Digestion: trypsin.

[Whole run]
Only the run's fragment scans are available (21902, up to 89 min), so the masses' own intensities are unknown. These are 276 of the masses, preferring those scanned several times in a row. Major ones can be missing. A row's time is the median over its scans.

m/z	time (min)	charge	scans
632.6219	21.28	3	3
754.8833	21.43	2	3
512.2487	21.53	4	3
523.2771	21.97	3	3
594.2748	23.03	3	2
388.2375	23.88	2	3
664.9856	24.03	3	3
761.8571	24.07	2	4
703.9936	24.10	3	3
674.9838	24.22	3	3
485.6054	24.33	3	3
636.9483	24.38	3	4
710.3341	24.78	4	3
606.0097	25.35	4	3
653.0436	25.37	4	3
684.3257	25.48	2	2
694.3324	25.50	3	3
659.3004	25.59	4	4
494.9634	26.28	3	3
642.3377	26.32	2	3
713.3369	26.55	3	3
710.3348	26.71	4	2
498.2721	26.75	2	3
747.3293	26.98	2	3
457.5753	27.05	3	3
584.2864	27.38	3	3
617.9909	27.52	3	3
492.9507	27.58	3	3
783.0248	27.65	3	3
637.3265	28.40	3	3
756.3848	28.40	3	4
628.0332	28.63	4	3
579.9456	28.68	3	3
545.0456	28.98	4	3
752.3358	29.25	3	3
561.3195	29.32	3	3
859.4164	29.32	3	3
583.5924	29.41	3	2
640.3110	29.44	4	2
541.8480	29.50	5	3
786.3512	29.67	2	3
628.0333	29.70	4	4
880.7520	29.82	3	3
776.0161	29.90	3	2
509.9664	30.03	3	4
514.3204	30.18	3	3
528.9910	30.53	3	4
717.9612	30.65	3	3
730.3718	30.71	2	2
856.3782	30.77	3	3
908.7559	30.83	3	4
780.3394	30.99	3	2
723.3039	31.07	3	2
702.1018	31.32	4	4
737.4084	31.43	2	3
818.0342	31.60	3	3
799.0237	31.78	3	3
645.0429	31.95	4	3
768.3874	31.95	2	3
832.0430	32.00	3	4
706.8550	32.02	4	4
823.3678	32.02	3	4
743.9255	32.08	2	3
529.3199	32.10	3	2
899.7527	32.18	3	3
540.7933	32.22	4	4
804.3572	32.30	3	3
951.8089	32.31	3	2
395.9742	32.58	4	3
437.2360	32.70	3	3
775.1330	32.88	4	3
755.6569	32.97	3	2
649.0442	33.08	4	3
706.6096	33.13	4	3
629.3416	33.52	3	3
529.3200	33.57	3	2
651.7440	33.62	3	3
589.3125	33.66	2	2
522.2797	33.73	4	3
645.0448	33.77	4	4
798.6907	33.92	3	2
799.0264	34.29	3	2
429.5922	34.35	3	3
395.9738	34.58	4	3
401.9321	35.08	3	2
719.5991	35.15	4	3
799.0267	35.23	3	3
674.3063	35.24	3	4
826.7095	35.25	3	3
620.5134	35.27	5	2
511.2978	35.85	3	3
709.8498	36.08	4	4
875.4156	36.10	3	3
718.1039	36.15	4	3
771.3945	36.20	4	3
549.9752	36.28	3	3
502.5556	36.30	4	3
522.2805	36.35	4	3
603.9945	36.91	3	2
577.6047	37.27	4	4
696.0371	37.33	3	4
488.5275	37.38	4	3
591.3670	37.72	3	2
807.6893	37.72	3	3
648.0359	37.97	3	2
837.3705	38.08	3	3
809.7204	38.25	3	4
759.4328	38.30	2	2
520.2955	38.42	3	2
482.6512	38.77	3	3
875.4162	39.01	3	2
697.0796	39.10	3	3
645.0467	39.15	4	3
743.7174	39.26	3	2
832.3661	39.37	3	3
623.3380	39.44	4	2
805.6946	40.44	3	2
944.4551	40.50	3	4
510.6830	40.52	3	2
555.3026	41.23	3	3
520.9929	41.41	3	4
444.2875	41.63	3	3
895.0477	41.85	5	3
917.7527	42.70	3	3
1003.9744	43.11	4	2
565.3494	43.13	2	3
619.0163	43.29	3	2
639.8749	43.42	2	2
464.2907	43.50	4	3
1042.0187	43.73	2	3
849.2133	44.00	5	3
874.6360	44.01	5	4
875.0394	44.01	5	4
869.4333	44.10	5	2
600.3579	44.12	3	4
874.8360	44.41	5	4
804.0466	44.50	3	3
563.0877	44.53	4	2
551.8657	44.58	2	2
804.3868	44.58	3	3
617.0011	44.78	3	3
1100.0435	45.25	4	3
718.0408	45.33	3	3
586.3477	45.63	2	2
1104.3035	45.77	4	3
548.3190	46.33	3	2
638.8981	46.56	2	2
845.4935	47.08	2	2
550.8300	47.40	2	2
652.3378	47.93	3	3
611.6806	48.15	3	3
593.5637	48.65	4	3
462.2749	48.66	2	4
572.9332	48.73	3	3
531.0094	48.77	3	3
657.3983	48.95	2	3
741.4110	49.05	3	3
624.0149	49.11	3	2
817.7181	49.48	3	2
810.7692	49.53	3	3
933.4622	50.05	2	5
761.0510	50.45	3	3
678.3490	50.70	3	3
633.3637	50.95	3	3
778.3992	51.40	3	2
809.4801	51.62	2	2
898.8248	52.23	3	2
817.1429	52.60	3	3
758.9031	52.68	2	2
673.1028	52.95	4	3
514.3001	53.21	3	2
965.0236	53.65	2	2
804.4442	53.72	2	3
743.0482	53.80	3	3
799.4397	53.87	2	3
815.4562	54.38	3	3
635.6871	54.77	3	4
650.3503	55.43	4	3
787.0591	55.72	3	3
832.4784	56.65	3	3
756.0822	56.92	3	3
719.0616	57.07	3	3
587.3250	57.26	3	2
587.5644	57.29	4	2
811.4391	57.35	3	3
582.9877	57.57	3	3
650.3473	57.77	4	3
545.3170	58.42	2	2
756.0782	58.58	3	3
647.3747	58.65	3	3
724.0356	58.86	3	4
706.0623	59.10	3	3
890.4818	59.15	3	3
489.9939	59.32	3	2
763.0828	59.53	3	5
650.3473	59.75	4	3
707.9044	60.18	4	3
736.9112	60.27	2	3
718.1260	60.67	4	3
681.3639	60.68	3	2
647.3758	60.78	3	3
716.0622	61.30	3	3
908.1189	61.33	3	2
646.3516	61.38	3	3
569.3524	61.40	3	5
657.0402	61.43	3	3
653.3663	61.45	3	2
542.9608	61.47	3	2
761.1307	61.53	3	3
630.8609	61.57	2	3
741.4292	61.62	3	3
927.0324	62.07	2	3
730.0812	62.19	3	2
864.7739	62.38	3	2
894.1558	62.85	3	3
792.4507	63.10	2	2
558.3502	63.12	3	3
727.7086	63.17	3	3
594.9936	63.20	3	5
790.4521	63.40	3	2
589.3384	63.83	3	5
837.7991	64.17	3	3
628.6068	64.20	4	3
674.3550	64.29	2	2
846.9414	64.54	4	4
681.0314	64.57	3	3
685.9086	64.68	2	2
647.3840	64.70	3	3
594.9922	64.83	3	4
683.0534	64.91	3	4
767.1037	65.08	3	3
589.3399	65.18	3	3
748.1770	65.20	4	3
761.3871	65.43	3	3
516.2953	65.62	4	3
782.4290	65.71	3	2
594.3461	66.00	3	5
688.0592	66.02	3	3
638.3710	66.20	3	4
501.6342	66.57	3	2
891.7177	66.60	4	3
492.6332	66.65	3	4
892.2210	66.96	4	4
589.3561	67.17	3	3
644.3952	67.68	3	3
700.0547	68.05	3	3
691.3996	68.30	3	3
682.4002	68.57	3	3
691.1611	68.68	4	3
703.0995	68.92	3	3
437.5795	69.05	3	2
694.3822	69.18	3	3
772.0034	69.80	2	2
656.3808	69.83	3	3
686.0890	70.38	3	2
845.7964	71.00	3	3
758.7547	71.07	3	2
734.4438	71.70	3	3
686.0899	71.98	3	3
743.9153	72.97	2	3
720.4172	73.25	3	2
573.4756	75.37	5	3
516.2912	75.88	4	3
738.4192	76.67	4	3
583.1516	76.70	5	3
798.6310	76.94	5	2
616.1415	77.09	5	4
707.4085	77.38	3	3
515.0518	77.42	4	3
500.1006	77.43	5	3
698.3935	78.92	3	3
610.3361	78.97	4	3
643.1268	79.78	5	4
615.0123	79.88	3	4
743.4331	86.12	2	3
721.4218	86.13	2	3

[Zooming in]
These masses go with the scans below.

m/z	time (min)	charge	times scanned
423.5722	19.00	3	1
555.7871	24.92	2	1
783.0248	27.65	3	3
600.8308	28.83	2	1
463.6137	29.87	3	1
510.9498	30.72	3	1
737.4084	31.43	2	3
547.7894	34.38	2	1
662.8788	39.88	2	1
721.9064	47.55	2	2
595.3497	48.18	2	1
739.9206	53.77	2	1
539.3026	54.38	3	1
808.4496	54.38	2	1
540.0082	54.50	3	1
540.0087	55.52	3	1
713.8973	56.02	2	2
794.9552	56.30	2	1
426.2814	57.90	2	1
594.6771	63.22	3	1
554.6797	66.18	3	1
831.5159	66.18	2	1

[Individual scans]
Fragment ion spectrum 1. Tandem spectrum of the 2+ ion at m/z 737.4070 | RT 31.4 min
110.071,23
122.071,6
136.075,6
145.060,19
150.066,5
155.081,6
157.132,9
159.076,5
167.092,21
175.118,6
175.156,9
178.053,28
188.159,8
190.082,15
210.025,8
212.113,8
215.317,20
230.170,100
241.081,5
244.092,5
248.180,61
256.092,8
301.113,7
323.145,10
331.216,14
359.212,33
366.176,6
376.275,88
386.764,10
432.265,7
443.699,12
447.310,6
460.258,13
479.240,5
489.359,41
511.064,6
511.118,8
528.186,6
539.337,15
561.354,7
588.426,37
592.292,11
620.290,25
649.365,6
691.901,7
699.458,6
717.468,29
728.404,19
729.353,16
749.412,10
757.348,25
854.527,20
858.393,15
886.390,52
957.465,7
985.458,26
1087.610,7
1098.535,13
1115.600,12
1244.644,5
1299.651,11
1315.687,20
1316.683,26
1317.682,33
Identified fragments: 376.275 [y1 +K[TMT6plex]], 489.359 [y2 +L], 588.426 [y3 +V], 717.468 [y4 +E], 854.527 [y5 +H], 1115.600 [y7 +TC[Carbamidomethyl]], 359.212 [b1 +[TMT6plex]-E], 460.258 [b2 +T], 620.290 [b3 +C[Carbamidomethyl]], 757.348 [b4 +H], 886.390 [b5 +E], 443.699 [b5^2+], 985.458 [b6 +V], 1098.535 [b7 +L], 699.458 [y4-H2O], 331.216 [a1], 432.265 [a2], 592.292 [a3], 729.353 [a4], 858.393 [a5], 957.465 [a6], 728.404 [parent-H2O^2+], 366.176 [internal HEV], 528.186 [internal TC[Carbamidomethyl]HE], 110.071 [Imm-H], 230.170 [cleaved tag]
Proposed sequence: [TMT6plex]-ETC[Carbamidomethyl]HEVLK[TMT6plex]
ID confidence: 0.99

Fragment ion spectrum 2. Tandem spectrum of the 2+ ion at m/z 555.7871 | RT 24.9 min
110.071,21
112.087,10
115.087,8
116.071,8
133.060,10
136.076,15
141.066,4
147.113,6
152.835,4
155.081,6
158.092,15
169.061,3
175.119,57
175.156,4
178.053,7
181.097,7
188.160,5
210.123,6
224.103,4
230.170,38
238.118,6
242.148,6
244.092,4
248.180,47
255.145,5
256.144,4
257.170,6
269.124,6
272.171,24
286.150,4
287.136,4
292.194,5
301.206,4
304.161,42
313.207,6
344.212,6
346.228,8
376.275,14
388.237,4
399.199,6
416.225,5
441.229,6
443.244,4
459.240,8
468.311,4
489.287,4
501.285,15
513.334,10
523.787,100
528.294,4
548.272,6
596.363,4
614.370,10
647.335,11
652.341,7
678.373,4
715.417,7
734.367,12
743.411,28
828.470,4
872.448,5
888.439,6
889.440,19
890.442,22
Identified fragments: 175.119 [y1 +R], 304.161 [y2 +E], 647.335 [y5 +TIE], 734.367 [y6 +S], 678.373 [b4], 158.092 [y1-NH3], 286.150 [y2-H2O], 287.136 [y2-NH3], 501.285 [b3-CH4SO], 614.370 [b4-CH4SO], 743.411 [b5-CH4SO], 523.787 [parent-CH4SO^2+], 112.087 [Imm-R-NH3], 230.170 [cleaved tag]
Proposed sequence: [TMT6plex]-M[Oxidation]STIEER
ID confidence: 0.98

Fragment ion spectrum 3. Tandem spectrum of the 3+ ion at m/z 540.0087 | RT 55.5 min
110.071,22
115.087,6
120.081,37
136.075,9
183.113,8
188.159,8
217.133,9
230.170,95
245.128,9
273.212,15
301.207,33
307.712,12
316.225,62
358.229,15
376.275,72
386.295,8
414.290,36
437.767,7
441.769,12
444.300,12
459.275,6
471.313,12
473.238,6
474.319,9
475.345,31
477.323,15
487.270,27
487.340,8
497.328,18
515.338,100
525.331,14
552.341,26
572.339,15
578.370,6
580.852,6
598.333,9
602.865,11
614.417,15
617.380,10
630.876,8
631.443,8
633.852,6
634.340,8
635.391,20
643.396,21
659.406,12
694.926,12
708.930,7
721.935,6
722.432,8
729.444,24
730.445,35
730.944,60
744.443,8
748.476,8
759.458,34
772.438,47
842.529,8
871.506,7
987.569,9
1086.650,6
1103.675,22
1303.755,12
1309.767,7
Identified fragments: 376.275 [y1 +K[TMT6plex]], 475.345 [y2 +V], 631.443 [y3 +R], 316.225 [y3^2+], 1103.675 [y7], 552.341 [y7^2+], 602.865 [y8^2+ +T], 659.406 [y9^2+ +L], 301.207 [b1 +[TMT6plex]-A], 414.290 [b2 +L], 515.338 [b3 +T], 759.458 [b5 +PF], 987.569 [b7 +ID], 572.339 [b8^2+ +R], 614.417 [y3-NH3], 307.712 [y3-NH3^2+], 729.444 [y4-NH3], 842.529 [y5-NH3], 1086.650 [y7-NH3], 497.328 [b3-H2O], 273.212 [a1], 386.295 [a2], 487.340 [a3], 217.133 [internal PF-CO], 245.128 [internal PF], 473.238 [internal PFID], 120.081 [Imm-F], 230.170 [cleaved tag]
Proposed sequence: [TMT6plex]-ALTPFIDRVK[TMT6plex]
ID confidence: 0.99

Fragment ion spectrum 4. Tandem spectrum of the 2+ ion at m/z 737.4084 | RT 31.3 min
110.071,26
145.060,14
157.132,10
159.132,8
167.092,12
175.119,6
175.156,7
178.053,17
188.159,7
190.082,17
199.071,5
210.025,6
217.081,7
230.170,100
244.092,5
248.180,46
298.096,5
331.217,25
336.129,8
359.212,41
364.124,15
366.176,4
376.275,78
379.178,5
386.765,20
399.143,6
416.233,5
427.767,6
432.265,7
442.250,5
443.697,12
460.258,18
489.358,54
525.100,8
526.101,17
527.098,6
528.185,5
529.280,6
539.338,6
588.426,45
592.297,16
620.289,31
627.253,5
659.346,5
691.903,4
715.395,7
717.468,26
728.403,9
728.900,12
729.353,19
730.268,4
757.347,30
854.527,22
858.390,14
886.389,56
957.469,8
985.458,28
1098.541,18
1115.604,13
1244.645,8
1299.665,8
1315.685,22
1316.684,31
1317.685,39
The same precursor as scan 1 and at about the same time. Recurring here: scan 1's b6, b7, y1, y2, y3, y4, y5 and y7.
Identified fragments: 376.275 [y1 +K[TMT6plex]], 489.358 [y2 +L], 588.426 [y3 +V], 717.468 [y4 +E], 854.527 [y5 +H], 427.767 [y5^2+], 1115.604 [y7 +TC[Carbamidomethyl]], 359.212 [b1 +[TMT6plex]-E], 460.258 [b2 +T], 620.289 [b3 +C[Carbamidomethyl]], 757.347 [b4 +H], 379.178 [b4^2+], 886.389 [b5 +E], 443.697 [b5^2+], 985.458 [b6 +V], 1098.541 [b7 +L], 442.250 [b2-H2O], 331.217 [a1], 432.265 [a2], 592.297 [a3], 729.353 [a4], 858.390 [a5], 957.469 [a6], 728.403 [parent-H2O^2+], 728.900 [parent-NH3^2+], 298.096 [internal C[Carbamidomethyl]H], 366.176 [internal HEV], 399.143 [internal TC[Carbamidomethyl]H], 528.185 [internal TC[Carbamidomethyl]HE], 110.071 [Imm-H], 230.170 [cleaved tag]
Proposed sequence: [TMT6plex]-ETC[Carbamidomethyl]HEVLK[TMT6plex]
ID confidence: 0.99

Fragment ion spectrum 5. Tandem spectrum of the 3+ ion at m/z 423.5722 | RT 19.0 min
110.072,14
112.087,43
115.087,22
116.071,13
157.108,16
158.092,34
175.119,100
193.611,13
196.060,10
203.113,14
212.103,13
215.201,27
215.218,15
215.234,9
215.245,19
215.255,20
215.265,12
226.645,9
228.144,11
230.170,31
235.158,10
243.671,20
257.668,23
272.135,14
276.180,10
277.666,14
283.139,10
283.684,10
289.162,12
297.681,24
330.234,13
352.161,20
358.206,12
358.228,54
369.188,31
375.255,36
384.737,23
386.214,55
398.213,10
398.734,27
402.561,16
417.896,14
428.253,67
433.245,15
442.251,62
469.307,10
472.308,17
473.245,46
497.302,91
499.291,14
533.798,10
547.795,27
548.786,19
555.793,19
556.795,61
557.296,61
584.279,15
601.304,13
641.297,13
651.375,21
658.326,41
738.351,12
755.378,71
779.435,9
Identified fragments: 175.119 [y1 +R], 473.245 [y5], 601.304 [y7 +AG], 658.326 [y8 +G], 358.228 [b2 +[TMT6plex]-GA], 398.734 [b7^2+], 547.795 [b11^2+], 157.108 [y1-H2O], 158.092 [y1-NH3], 584.279 [y7-NH3], 641.297 [y8-NH3], 297.681 [b4-NH3^2+], 651.375 [b5-NH3], 779.435 [b7-NH3], 330.234 [a2], 417.896 [parent-NH3^3+], 212.103 [internal GPG], 283.139 [internal GAGP], 112.087 [Imm-R-NH3], 230.170 [cleaved tag]
Proposed sequence: [TMT6plex]-GAPRGAGPGGSR
ID confidence: 0.80
Alternative assignments: [TMT6plex]-GARPGAGPGGSR 0.10

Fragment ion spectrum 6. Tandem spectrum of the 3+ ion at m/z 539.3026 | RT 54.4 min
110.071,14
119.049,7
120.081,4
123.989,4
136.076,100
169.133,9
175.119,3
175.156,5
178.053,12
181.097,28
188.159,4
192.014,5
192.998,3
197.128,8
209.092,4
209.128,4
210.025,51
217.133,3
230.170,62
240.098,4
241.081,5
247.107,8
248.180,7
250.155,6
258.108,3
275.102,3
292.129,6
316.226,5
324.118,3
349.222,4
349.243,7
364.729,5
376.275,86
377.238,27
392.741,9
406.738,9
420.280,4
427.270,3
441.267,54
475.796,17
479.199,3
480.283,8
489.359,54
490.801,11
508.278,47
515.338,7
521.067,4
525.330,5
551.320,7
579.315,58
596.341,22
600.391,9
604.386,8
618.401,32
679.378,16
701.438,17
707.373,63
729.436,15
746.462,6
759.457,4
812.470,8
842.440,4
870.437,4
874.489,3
Identified fragments: 376.275 [y1 +K[TMT6plex]], 489.359 [y2 +L], 618.401 [y3 +E], 746.462 [y4 +Q], 377.238 [b1 +[TMT6plex]-F], 508.278 [b2 +M], 579.315 [b3 +A], 707.373 [b4 +Q], 870.437 [b5 +Y], 600.391 [y3-H2O], 729.436 [y4-NH3], 364.729 [y4-H2O^2+], 349.243 [a1], 480.283 [a2], 551.320 [a3], 679.378 [a4], 842.440 [a5], 240.098 [internal QE-H2O], 258.108 [internal QE], 292.129 [internal QY], 120.081 [Imm-F], 136.076 [Imm-Y], 230.170 [cleaved tag]
Proposed sequence: [TMT6plex]-FMAQYQELK[TMT6plex]
ID confidence: 0.99

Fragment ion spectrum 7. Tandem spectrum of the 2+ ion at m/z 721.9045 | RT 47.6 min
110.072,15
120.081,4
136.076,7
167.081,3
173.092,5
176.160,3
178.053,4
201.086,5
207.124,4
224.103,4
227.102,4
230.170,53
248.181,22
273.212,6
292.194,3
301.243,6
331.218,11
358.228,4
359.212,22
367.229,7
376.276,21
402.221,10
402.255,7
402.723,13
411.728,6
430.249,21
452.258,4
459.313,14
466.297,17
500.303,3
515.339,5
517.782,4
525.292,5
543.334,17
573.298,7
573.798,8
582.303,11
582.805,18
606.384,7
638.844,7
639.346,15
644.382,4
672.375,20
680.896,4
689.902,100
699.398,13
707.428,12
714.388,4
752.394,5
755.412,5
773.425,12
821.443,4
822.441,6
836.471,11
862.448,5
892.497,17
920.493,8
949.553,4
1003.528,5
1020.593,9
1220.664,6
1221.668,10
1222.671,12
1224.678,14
Identified fragments: 376.276 [y1 +K[TMT6plex]], 359.212 [b1 +[TMT6plex]-E], 430.249 [b2 +A], 543.334 [b3 +L], 672.375 [b4 +E], 773.425 [b5 +T], 920.493 [b6 +F], 459.313 [y2-CH4SO], 606.384 [y3-CH4SO], 707.428 [y4-CH4SO], 836.471 [y5-CH4SO], 949.553 [y6-CH4SO], 1020.593 [y7-CH4SO], 755.412 [b5-H2O], 1003.528 [b7-CH4SO], 331.218 [a1], 402.255 [a2], 515.339 [a3], 644.382 [a4], 892.497 [a6], 689.902 [parent-CH4SO^2+], 120.081 [Imm-F], 230.170 [cleaved tag]
Proposed sequence: [TMT6plex]-EALETFM[Oxidation]K[TMT6plex]
ID confidence: 0.50
Alternative assignments: [TMT6plex]-EAIETFM[Oxidation]K[TMT6plex] 0.50

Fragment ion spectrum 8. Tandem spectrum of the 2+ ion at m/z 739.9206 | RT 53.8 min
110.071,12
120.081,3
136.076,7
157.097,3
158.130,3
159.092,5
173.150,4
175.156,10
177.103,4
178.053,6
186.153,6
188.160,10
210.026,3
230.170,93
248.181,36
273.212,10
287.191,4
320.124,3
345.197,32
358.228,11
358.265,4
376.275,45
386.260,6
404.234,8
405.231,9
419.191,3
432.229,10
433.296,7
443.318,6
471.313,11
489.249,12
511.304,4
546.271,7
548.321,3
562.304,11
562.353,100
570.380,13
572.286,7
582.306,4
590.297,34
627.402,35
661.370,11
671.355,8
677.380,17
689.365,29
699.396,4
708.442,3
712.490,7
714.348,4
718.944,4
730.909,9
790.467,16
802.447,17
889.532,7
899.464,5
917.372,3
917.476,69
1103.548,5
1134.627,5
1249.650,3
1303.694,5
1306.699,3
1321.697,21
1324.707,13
Identified fragments: 376.275 [y1 +K[TMT6plex]], 562.353 [y2 +W], 677.380 [y3 +D], 790.467 [y4 +L], 889.532 [y5 +V], 1134.627 [y8 +SGT], 345.197 [b1 +[TMT6plex]-D], 432.229 [b2 +S], 489.249 [b3 +G], 590.297 [b4 +T], 689.365 [b5 +V], 802.447 [b6 +L], 917.476 [b7 +D], 1103.548 [b8 +W], 358.265 [y1-H2O], 572.286 [b4-H2O], 671.355 [b5-H2O], 899.464 [b7-H2O], 404.234 [a2], 562.304 [a4], 661.370 [a5], 730.909 [parent-H2O^2+], 159.092 [Imm-W], 230.170 [cleaved tag]
Proposed sequence: [TMT6plex]-DSGTVLDWK[TMT6plex]
ID confidence: 0.90

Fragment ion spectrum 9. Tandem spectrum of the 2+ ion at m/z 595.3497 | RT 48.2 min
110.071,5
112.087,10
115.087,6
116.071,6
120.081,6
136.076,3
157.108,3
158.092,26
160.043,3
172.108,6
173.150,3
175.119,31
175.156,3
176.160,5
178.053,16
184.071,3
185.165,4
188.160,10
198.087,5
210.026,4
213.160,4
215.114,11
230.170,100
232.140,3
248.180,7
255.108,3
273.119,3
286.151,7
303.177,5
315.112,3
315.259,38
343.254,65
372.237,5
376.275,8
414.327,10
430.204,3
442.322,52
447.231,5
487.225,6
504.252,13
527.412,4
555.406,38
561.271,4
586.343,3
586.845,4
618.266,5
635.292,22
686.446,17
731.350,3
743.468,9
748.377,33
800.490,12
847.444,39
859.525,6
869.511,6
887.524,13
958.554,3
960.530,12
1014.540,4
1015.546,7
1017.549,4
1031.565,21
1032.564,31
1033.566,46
Identified fragments: 175.119 [y1 +R], 232.140 [y2 +G], 303.177 [y3 +A], 447.231 [y5 +GS], 504.252 [y6 +G], 635.292 [y7 +M], 748.377 [y8 +I], 847.444 [y9 +V], 343.254 [b1 +[TMT6plex]-L], 442.322 [b2 +V], 555.406 [b3 +I], 686.446 [b4 +M], 743.468 [b5 +G], 800.490 [b6 +G], 887.524 [b7 +S], 958.554 [b8 +A], 157.108 [y1-H2O], 158.092 [y1-NH3], 215.114 [y2-NH3], 286.151 [y3-NH3], 430.204 [y5-NH3], 487.225 [y6-NH3], 618.266 [y7-NH3], 731.350 [y8-NH3], 869.511 [b7-H2O], 315.259 [a1], 414.327 [a2], 527.412 [a3], 859.525 [a7], 586.343 [parent-H2O^2+], 185.165 [internal VI-CO], 213.160 [internal VI], 273.119 [internal GGSA], 112.087 [Imm-R-NH3], 230.170 [cleaved tag], 586.845 [parent-H2O^2+ 13C]
Proposed sequence: [TMT6plex]-LVIMGGSAGR
ID confidence: 0.99

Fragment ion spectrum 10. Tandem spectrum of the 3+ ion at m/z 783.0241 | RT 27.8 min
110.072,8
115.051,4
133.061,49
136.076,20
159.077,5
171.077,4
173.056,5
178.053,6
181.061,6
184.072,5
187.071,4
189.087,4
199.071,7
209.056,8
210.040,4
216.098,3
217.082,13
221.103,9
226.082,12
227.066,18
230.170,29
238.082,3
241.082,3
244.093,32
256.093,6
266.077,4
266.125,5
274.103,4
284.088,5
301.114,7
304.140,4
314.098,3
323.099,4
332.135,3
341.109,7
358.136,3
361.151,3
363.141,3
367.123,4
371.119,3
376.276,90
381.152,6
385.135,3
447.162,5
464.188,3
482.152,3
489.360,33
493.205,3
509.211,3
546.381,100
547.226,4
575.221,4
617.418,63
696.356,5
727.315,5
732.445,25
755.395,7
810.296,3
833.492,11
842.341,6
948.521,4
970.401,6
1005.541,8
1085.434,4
Identified fragments: none
Proposed sequence: unidentified

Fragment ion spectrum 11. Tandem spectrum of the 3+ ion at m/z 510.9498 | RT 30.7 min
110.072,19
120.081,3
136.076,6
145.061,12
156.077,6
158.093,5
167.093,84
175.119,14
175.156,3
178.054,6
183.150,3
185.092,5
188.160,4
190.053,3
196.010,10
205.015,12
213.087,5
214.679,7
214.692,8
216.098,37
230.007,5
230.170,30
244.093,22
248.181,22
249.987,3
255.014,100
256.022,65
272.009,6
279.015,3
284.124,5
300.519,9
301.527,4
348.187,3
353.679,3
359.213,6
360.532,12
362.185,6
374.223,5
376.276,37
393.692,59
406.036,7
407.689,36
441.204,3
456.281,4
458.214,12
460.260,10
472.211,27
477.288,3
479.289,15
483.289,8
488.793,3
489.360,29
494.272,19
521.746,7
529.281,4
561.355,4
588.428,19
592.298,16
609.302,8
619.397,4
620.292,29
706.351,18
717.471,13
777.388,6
Against scan 4, this peptide measures about 57.03 Da heavier. The peaks in common include scan 4's b1, b2, b3, y1, y2, y3 and y4. Moved by the same mass, divided by the ion's charge: that scan's b4^2+ to 407.689, b5^2+ to 472.211, y5^2+ to 456.281.
Identified fragments: 376.276 [y1 +K[TMT6plex]], 489.360 [y2 +L], 588.428 [y3 +V], 717.471 [y4 +E], 456.281 [y5^2+ +H[Carbamidomethyl]], 359.213 [b1 +[TMT6plex]-E], 460.260 [b2 +T], 620.292 [b3 +C[Carbamidomethyl]], 407.689 [b4^2+ +H[Carbamidomethyl]], 472.211 [b5^2+ +E], 521.746 [b6^2+ +V], 592.298 [a3], 110.072 [Imm-H], 230.170 [cleaved tag]
Proposed sequence: [TMT6plex]-ETC[Carbamidomethyl]H[Carbamidomethyl]EVLK[TMT6plex]
ID confidence: 0.90

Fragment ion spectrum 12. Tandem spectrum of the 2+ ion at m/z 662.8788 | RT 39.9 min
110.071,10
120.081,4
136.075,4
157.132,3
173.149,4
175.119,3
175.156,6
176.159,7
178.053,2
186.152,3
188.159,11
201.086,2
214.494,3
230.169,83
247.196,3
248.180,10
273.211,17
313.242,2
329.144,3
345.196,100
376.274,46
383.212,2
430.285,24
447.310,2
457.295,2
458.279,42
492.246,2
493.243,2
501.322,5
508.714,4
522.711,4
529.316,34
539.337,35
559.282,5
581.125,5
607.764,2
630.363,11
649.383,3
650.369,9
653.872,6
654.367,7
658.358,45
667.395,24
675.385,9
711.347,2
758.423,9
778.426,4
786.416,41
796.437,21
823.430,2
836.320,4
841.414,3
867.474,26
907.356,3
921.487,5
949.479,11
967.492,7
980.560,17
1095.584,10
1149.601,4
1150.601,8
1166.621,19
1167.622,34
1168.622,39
Identified fragments: 376.274 [y1 +K[TMT6plex]], 539.337 [y2 +Y], 667.395 [y3 +Q], 796.437 [y4 +E], 867.474 [y5 +A], 980.560 [y6 +I], 345.196 [b1 +[TMT6plex]-D], 458.279 [b2 +I], 529.316 [b3 +A], 658.358 [b4 +E], 786.416 [b5 +Q], 949.479 [b6 +Y], 649.383 [y3-H2O], 650.369 [y3-NH3], 778.426 [y4-H2O], 430.285 [a2], 501.322 [a3], 630.363 [a4], 758.423 [a5], 921.487 [a6], 653.872 [parent-H2O^2+], 654.367 [parent-NH3^2+], 201.086 [internal AE], 329.144 [internal AEQ], 136.075 [Imm-Y], 230.169 [cleaved tag]
Proposed sequence: [TMT6plex]-DIAEQYK[TMT6plex]
ID confidence: 0.99

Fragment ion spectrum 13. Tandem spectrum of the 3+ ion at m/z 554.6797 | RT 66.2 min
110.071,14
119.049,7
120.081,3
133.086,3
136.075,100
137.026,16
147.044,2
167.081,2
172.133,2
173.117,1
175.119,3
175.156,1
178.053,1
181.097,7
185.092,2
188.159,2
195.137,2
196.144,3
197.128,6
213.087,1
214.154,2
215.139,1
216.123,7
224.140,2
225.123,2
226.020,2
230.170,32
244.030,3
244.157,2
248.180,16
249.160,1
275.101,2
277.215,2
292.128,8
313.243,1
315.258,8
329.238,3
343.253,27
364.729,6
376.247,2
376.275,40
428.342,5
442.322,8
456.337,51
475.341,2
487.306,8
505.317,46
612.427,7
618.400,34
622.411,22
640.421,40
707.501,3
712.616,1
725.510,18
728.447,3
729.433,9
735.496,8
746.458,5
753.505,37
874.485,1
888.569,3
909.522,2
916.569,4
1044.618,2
Identified fragments: 376.275 [y1 +K[TMT6plex]], 505.317 [y2 +E], 618.400 [y3 +L], 746.458 [y4 +Q], 909.522 [y5 +Y], 343.253 [b1 +[TMT6plex]-L], 456.337 [b2 +L], 640.421 [b4 +PS], 753.505 [b5 +L], 916.569 [b6 +Y], 1044.618 [b7 +Q], 487.306 [y2-H2O], 244.157 [y2-H2O^2+], 728.447 [y4-H2O], 729.433 [y4-NH3], 364.729 [y4-H2O^2+], 622.411 [b4-H2O], 735.496 [b5-H2O], 315.258 [a1], 428.342 [a2], 612.427 [a4], 725.510 [a5], 888.569 [a6], 167.081 [internal PS-H2O], 185.092 [internal PS], 292.128 [internal YQ], 136.075 [Imm-Y], 230.170 [cleaved tag]
Proposed sequence: [TMT6plex]-LLPSLYQLEK[TMT6plex]
ID confidence: 0.99

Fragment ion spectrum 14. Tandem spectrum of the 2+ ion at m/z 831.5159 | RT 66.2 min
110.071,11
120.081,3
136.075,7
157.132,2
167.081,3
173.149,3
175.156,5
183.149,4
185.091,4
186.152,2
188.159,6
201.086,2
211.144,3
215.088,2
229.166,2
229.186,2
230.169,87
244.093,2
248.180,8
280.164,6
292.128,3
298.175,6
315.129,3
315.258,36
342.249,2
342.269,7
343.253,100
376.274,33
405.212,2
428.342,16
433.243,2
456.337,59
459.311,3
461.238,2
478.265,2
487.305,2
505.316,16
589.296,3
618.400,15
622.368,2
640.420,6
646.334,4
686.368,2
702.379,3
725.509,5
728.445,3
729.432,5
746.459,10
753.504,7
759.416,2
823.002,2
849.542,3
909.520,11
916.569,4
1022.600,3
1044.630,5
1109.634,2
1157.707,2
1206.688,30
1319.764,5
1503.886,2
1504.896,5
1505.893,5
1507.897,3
Same neutral mass as scan 13, in a different charge state and at about the same time. Shared peaks include that scan's b5, b6, b7, y1, y2, y3, y4 and y5.
Identified fragments: 376.274 [y1 +K[TMT6plex]], 505.316 [y2 +E], 618.400 [y3 +L], 746.459 [y4 +Q], 909.520 [y5 +Y], 1022.600 [y6 +L], 1109.634 [y7 +S], 1206.688 [y8 +P], 1319.764 [y9 +L], 343.253 [b1 +[TMT6plex]-L], 456.337 [b2 +L], 640.420 [b4 +PS], 753.504 [b5 +L], 916.569 [b6 +Y], 1044.630 [b7 +Q], 1157.707 [b8 +L], 487.305 [y2-H2O], 728.445 [y4-H2O], 729.432 [y4-NH3], 315.258 [a1], 428.342 [a2], 725.509 [a5], 823.002 [parent-NH3^2+], 167.081 [internal PS-H2O], 183.149 [internal LP-CO], 185.091 [internal PS], 211.144 [internal LP], 280.164 [internal LPS-H2O], 292.128 [internal YQ], 298.175 [internal LPS], 405.212 [internal LYQ], 461.238 [internal PSLY], 589.296 [internal PSLYQ], 702.379 [internal PSLYQL], 136.075 [Imm-Y], 230.169 [cleaved tag]
Proposed sequence: [TMT6plex]-LLPSLYQLEK[TMT6plex]
ID confidence: 0.99

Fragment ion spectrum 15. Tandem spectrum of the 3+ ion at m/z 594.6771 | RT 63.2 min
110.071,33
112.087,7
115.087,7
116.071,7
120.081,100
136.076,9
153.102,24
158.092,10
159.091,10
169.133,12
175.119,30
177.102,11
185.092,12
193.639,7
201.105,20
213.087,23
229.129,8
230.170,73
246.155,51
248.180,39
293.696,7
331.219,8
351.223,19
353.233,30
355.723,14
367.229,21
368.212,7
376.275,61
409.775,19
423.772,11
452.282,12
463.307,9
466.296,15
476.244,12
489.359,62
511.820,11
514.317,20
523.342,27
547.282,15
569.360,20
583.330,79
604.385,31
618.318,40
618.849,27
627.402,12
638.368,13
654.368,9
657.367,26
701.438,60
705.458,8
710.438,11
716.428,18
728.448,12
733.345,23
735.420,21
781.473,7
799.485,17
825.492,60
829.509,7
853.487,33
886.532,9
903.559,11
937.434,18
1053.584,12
Identified fragments: 376.275 [y1 +K[TMT6plex]], 523.342 [y2 +F], 638.368 [y3 +D], 735.420 [y4 +P], 368.212 [y4^2+], 514.317 [b3 +[TMT6plex]-VAN], 627.402 [b4 +L], 728.448 [b5 +T], 799.485 [b6 +A], 710.438 [b5-H2O], 781.473 [b6-H2O], 120.081 [Imm-F], 230.170 [cleaved tag]
Proposed sequence: [TMT6plex]-VANLTAFTPDFK[TMT6plex]
ID confidence: 0.99
Probable co-eluting peptide: [TMT6plex]-RVTFLGFDAATEAR [z=3] - 175.119 [y1], 246.155 [y2], 476.244 [y4], 547.282 [y5], 618.318 [y6], 733.345 [y7], 903.559 [b6], 937.434 [y9]

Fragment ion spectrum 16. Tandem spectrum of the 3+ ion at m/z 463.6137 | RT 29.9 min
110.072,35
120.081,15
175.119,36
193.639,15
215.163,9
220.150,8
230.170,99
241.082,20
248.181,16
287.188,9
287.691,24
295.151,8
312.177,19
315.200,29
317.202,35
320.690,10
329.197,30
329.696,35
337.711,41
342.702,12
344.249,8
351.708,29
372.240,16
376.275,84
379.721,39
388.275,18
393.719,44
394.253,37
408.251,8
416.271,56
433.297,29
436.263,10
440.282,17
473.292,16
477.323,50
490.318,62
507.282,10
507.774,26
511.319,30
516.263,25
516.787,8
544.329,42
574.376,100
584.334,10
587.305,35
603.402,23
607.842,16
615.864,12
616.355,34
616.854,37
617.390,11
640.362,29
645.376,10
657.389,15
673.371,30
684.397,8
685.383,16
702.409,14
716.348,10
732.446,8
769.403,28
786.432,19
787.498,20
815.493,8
Identified fragments: 376.275 [y1 +K[TMT6plex]], 490.318 [y2 +N], 603.402 [y3 +L], 732.446 [y4 +E], 193.639 [b1^2+ +[TMT6plex]-R], 657.389 [b4 +AAE], 329.197 [b4^2+], 786.432 [b5 +E], 393.719 [b5^2+], 507.282 [b7^2+ +LN], 473.292 [y2-NH3], 440.282 [b2-NH3], 220.150 [b2-H2O^2+], 511.319 [b3-NH3], 640.362 [b4-NH3], 769.403 [b5-NH3], 230.170 [cleaved tag]
Proposed sequence: [TMT6plex]-RAAEELNK[TMT6plex]
ID confidence: 0.99
Probable co-eluting peptide: [TMT6plex]-SVQEEAGFHR [z=3] - 175.119 [y1], 312.177 [y2], 416.271 [b2], 516.263 [y4], 544.329 [b3], 587.305 [y5], 673.371 [b4], 716.348 [y6]

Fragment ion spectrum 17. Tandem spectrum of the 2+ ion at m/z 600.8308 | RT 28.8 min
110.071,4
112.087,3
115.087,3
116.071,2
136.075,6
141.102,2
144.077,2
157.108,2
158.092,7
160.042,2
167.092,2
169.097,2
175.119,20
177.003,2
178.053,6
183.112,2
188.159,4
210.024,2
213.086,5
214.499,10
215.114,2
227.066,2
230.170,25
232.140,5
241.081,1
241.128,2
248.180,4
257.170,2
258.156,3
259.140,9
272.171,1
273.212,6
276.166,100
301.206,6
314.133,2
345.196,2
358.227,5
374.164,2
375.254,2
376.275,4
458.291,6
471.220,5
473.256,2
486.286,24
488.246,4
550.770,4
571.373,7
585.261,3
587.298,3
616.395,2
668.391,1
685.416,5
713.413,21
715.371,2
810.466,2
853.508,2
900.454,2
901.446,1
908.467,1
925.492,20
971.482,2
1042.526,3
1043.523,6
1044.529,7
Identified fragments: 175.119 [y1 +R], 276.166 [y2 +T], 488.246 [y4 +PD], 715.371 [y6 +LN], 900.454 [y8 +GQ], 301.206 [b1 +[TMT6plex]-A], 358.227 [b2 +G], 486.286 [b3 +Q], 713.413 [b5 +LN], 810.466 [b6 +P], 925.492 [b7 +D], 157.108 [y1-H2O], 158.092 [y1-NH3], 258.156 [y2-H2O], 259.140 [y2-NH3], 374.164 [y3-NH3], 471.220 [y4-NH3], 585.261 [y5-NH3], 908.467 [b7-NH3], 273.212 [a1], 458.291 [a3], 685.416 [a5], 213.086 [internal PD], 314.133 [internal PDT], 112.087 [Imm-R-NH3], 230.170 [cleaved tag]
Proposed sequence: [TMT6plex]-AGQLNPDTR
ID confidence: 0.99

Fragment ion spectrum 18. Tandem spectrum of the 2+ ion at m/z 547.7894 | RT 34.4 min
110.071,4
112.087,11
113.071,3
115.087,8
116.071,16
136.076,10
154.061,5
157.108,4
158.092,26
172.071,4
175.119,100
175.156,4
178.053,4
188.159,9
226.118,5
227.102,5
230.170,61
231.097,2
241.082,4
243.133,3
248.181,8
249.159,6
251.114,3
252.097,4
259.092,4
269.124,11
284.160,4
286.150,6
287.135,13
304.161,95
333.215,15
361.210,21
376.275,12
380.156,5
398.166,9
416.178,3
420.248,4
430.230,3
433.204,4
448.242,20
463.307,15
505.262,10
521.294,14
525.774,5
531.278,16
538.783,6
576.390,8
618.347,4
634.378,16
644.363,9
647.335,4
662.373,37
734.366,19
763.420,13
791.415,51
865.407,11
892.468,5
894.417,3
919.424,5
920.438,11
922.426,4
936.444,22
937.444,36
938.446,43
Compared with scan 2, this peptide measures about 16.00 Da lighter. Shared peaks include scan 2's y1, y2, y5 and y6. Shifted by that mass: scan 2's b4 to 662.373.
Identified fragments: 175.119 [y1 +R], 304.161 [y2 +E], 433.204 [y3 +E], 647.335 [y5 +TI], 734.366 [y6 +S], 361.210 [b1 +[TMT6plex]-M], 448.242 [b2 +S], 662.373 [b4 +TI], 791.415 [b5 +E], 157.108 [y1-H2O], 158.092 [y1-NH3], 286.150 [y2-H2O], 287.135 [y2-NH3], 416.178 [y3-NH3], 430.230 [b2-H2O], 531.278 [b3-H2O], 644.363 [b4-H2O], 333.215 [a1], 420.248 [a2], 521.294 [a3], 634.378 [a4], 763.420 [a5], 538.783 [parent-H2O^2+], 231.097 [internal EE-CO], 241.082 [internal EE-H2O], 243.133 [internal IE], 259.092 [internal EE], 112.087 [Imm-R-NH3], 230.170 [cleaved tag]
Proposed sequence: [TMT6plex]-MSTIEER
ID confidence: 0.95

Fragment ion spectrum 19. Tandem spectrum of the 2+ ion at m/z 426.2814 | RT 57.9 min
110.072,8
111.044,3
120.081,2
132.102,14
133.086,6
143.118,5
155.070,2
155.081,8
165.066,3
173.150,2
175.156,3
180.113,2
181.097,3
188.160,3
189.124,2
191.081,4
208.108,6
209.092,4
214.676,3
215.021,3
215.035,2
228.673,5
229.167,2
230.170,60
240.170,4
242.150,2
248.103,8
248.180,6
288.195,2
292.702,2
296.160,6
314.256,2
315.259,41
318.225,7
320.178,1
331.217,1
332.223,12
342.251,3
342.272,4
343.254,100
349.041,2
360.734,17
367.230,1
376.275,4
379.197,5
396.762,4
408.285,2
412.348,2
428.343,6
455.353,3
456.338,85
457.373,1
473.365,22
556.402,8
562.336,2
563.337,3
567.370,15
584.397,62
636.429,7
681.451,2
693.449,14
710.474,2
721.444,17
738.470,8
Identified fragments: none
Proposed sequence: none found

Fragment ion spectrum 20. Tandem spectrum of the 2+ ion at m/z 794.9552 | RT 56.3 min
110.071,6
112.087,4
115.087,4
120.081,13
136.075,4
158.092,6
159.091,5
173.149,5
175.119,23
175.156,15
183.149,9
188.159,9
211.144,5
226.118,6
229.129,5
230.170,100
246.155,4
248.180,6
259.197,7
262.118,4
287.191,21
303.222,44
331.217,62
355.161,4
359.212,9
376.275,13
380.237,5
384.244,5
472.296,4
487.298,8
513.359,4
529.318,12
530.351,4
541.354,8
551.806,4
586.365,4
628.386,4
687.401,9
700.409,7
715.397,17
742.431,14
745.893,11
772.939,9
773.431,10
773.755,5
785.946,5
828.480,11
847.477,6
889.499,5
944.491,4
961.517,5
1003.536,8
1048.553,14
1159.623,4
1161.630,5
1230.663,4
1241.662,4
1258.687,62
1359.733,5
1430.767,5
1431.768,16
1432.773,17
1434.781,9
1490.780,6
Identified fragments: 175.119 [y1 +R], 246.155 [y2 +A], 487.298 [y5 +GAI], 586.365 [y6 +V], 700.409 [y7 +N], 847.477 [y8 +F], 961.517 [y9 +N], 1048.553 [y10 +S], 1161.630 [y11 +L], 1258.687 [y12 +P], 331.217 [b1 +[TMT6plex]-T], 541.354 [b3 +PL], 628.386 [b4 +S], 742.431 [b5 +N], 889.499 [b6 +F], 1003.536 [b7 +N], 1159.623 [b9 +VG], 1230.663 [b10 +A], 158.092 [y1-NH3], 229.129 [y2-NH3], 944.491 [y9-NH3], 1241.662 [y12-NH3], 303.222 [a1], 513.359 [a3], 785.946 [parent-H2O^2+], 183.149 [internal PL-CO], 211.144 [internal PL], 262.118 [internal NF], 112.087 [Imm-R-NH3], 120.081 [Imm-F], 230.170 [cleaved tag]
Proposed sequence: [TMT6plex]-TPLSNFNVGAIAR
ID confidence: 0.99

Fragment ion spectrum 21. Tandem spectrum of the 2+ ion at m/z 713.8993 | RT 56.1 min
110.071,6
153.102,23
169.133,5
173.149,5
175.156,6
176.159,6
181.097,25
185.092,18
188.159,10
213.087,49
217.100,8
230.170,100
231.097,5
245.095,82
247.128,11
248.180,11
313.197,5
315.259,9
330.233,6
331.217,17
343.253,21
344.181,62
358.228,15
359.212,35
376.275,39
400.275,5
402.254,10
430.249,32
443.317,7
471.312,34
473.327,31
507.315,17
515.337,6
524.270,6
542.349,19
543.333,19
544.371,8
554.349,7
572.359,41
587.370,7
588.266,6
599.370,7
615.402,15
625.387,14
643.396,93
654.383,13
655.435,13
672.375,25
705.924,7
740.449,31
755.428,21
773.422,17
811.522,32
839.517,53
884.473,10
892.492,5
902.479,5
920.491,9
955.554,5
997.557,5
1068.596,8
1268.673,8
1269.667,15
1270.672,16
Identified fragments: 376.275 [y1 +K[TMT6plex]], 507.315 [y2 +M], 654.383 [y3 +F], 755.428 [y4 +T], 884.473 [y5 +E], 997.557 [y6 +L], 1068.596 [y7 +A], 359.212 [b1 +[TMT6plex]-E], 430.249 [b2 +A], 543.333 [b3 +L], 672.375 [b4 +E], 773.422 [b5 +T], 920.491 [b6 +F], 902.479 [b6-H2O], 331.217 [a1], 402.254 [a2], 515.337 [a3], 892.492 [a6], 344.181 [internal LET], 230.170 [cleaved tag]
Proposed sequence: [TMT6plex]-EALETFMK[TMT6plex]
ID confidence: 0.45
Alternative assignments: [TMT6plex]-EAIETFMK[TMT6plex] 0.45

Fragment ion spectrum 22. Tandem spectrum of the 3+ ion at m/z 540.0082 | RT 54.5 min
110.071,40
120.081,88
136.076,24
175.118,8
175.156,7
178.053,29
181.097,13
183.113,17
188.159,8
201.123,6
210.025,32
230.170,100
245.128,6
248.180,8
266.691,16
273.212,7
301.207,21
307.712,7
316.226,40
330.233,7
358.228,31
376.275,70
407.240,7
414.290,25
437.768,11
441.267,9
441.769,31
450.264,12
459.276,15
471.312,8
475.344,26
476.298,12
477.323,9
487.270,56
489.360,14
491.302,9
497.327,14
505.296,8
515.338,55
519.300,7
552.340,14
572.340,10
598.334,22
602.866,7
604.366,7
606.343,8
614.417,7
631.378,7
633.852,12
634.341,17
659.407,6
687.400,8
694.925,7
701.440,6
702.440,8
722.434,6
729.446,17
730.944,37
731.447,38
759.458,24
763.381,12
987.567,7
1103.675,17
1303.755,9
Same precursor as scan 3. Shared peaks include scan 3's b8^2+, y1, y2, y3^2+, y7, y7^2+, y8^2+ and y9^2+.
Identified fragments: 376.275 [y1 +K[TMT6plex]], 475.344 [y2 +V], 316.226 [y3^2+ +R], 1103.675 [y7], 552.340 [y7^2+], 602.866 [y8^2+ +T], 659.407 [y9^2+ +L], 301.207 [b1 +[TMT6plex]-A], 414.290 [b2 +L], 515.338 [b3 +T], 759.458 [b5 +PF], 987.567 [b7 +ID], 572.340 [b8^2+ +R], 614.417 [y3-NH3], 307.712 [y3-NH3^2+], 729.446 [y4-NH3], 497.327 [b3-H2O], 273.212 [a1], 120.081 [Imm-F], 230.170 [cleaved tag]
Proposed sequence: [TMT6plex]-ALTPFIDRVK[TMT6plex]
ID confidence: 0.99

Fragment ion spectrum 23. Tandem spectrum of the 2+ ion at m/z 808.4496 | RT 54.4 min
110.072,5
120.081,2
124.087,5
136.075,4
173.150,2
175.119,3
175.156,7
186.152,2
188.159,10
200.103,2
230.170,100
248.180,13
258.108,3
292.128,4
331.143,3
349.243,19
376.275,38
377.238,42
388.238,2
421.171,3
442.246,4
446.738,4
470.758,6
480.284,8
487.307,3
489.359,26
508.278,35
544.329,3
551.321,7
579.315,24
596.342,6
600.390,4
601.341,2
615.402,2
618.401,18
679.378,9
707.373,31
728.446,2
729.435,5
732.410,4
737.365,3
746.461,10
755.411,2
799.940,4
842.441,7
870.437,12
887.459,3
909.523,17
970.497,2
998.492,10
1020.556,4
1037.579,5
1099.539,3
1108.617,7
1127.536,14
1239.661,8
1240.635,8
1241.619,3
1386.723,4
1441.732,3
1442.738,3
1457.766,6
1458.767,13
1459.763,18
The same neutral mass as scan 6, in a different charge state and at about the same time. The peaks in common include scan 6's b2, b3, b4, b5, y1, y2, y3 and y4.
Identified fragments: 376.275 [y1 +K[TMT6plex]], 489.359 [y2 +L], 618.401 [y3 +E], 746.461 [y4 +Q], 909.523 [y5 +Y], 1037.579 [y6 +Q], 1108.617 [y7 +A], 1239.661 [y8 +M], 377.238 [b1 +[TMT6plex]-F], 508.278 [b2 +M], 579.315 [b3 +A], 707.373 [b4 +Q], 870.437 [b5 +Y], 998.492 [b6 +Q], 1127.536 [b7 +E], 600.390 [y3-H2O], 728.446 [y4-H2O], 729.435 [y4-NH3], 1020.556 [y6-NH3], 349.243 [a1], 480.284 [a2], 551.321 [a3], 679.378 [a4], 842.441 [a5], 970.497 [a6], 1099.539 [a7], 799.940 [parent-NH3^2+], 200.103 [internal AQ], 258.108 [internal QE], 292.128 [internal QY], 331.143 [internal MAQ], 421.171 [internal YQE], 120.081 [Imm-F], 136.075 [Imm-Y], 230.170 [cleaved tag]
Proposed sequence: [TMT6plex]-FMAQYQELK[TMT6plex]
ID confidence: 0.99

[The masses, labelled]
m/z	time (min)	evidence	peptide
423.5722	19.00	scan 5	[TMT6plex]-GAPRGAGPGGSR (uncertain)
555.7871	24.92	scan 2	[TMT6plex]-M[Oxidation]STIEER
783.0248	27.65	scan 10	unknown
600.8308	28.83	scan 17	[TMT6plex]-AGQLNPDTR
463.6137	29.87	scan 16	[TMT6plex]-RAAEELNK[TMT6plex]
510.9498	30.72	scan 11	[TMT6plex]-ETC[Carbamidomethyl]H[Carbamidomethyl]EVLK[TMT6plex]
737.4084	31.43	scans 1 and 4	[TMT6plex]-ETC[Carbamidomethyl]HEVLK[TMT6plex]
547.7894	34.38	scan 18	[TMT6plex]-MSTIEER
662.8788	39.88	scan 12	[TMT6plex]-DIAEQYK[TMT6plex]
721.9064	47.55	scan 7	[TMT6plex]-EALETFM[Oxidation]K[TMT6plex] (I or L uncertain)
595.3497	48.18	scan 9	[TMT6plex]-LVIMGGSAGR
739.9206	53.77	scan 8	[TMT6plex]-DSGTVLDWK[TMT6plex]
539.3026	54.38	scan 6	[TMT6plex]-FMAQYQELK[TMT6plex]
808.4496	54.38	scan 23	[TMT6plex]-FMAQYQELK[TMT6plex]
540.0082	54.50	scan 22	[TMT6plex]-ALTPFIDRVK[TMT6plex]
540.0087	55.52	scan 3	[TMT6plex]-ALTPFIDRVK[TMT6plex]
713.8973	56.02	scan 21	[TMT6plex]-EALETFMK[TMT6plex] (I or L uncertain)
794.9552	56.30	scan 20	[TMT6plex]-TPLSNFNVGAIAR
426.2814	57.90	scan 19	unknown
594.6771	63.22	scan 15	[TMT6plex]-VANLTAFTPDFK[TMT6plex]
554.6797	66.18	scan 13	[TMT6plex]-LLPSLYQLEK[TMT6plex]
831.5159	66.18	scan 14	[TMT6plex]-LLPSLYQLEK[TMT6plex]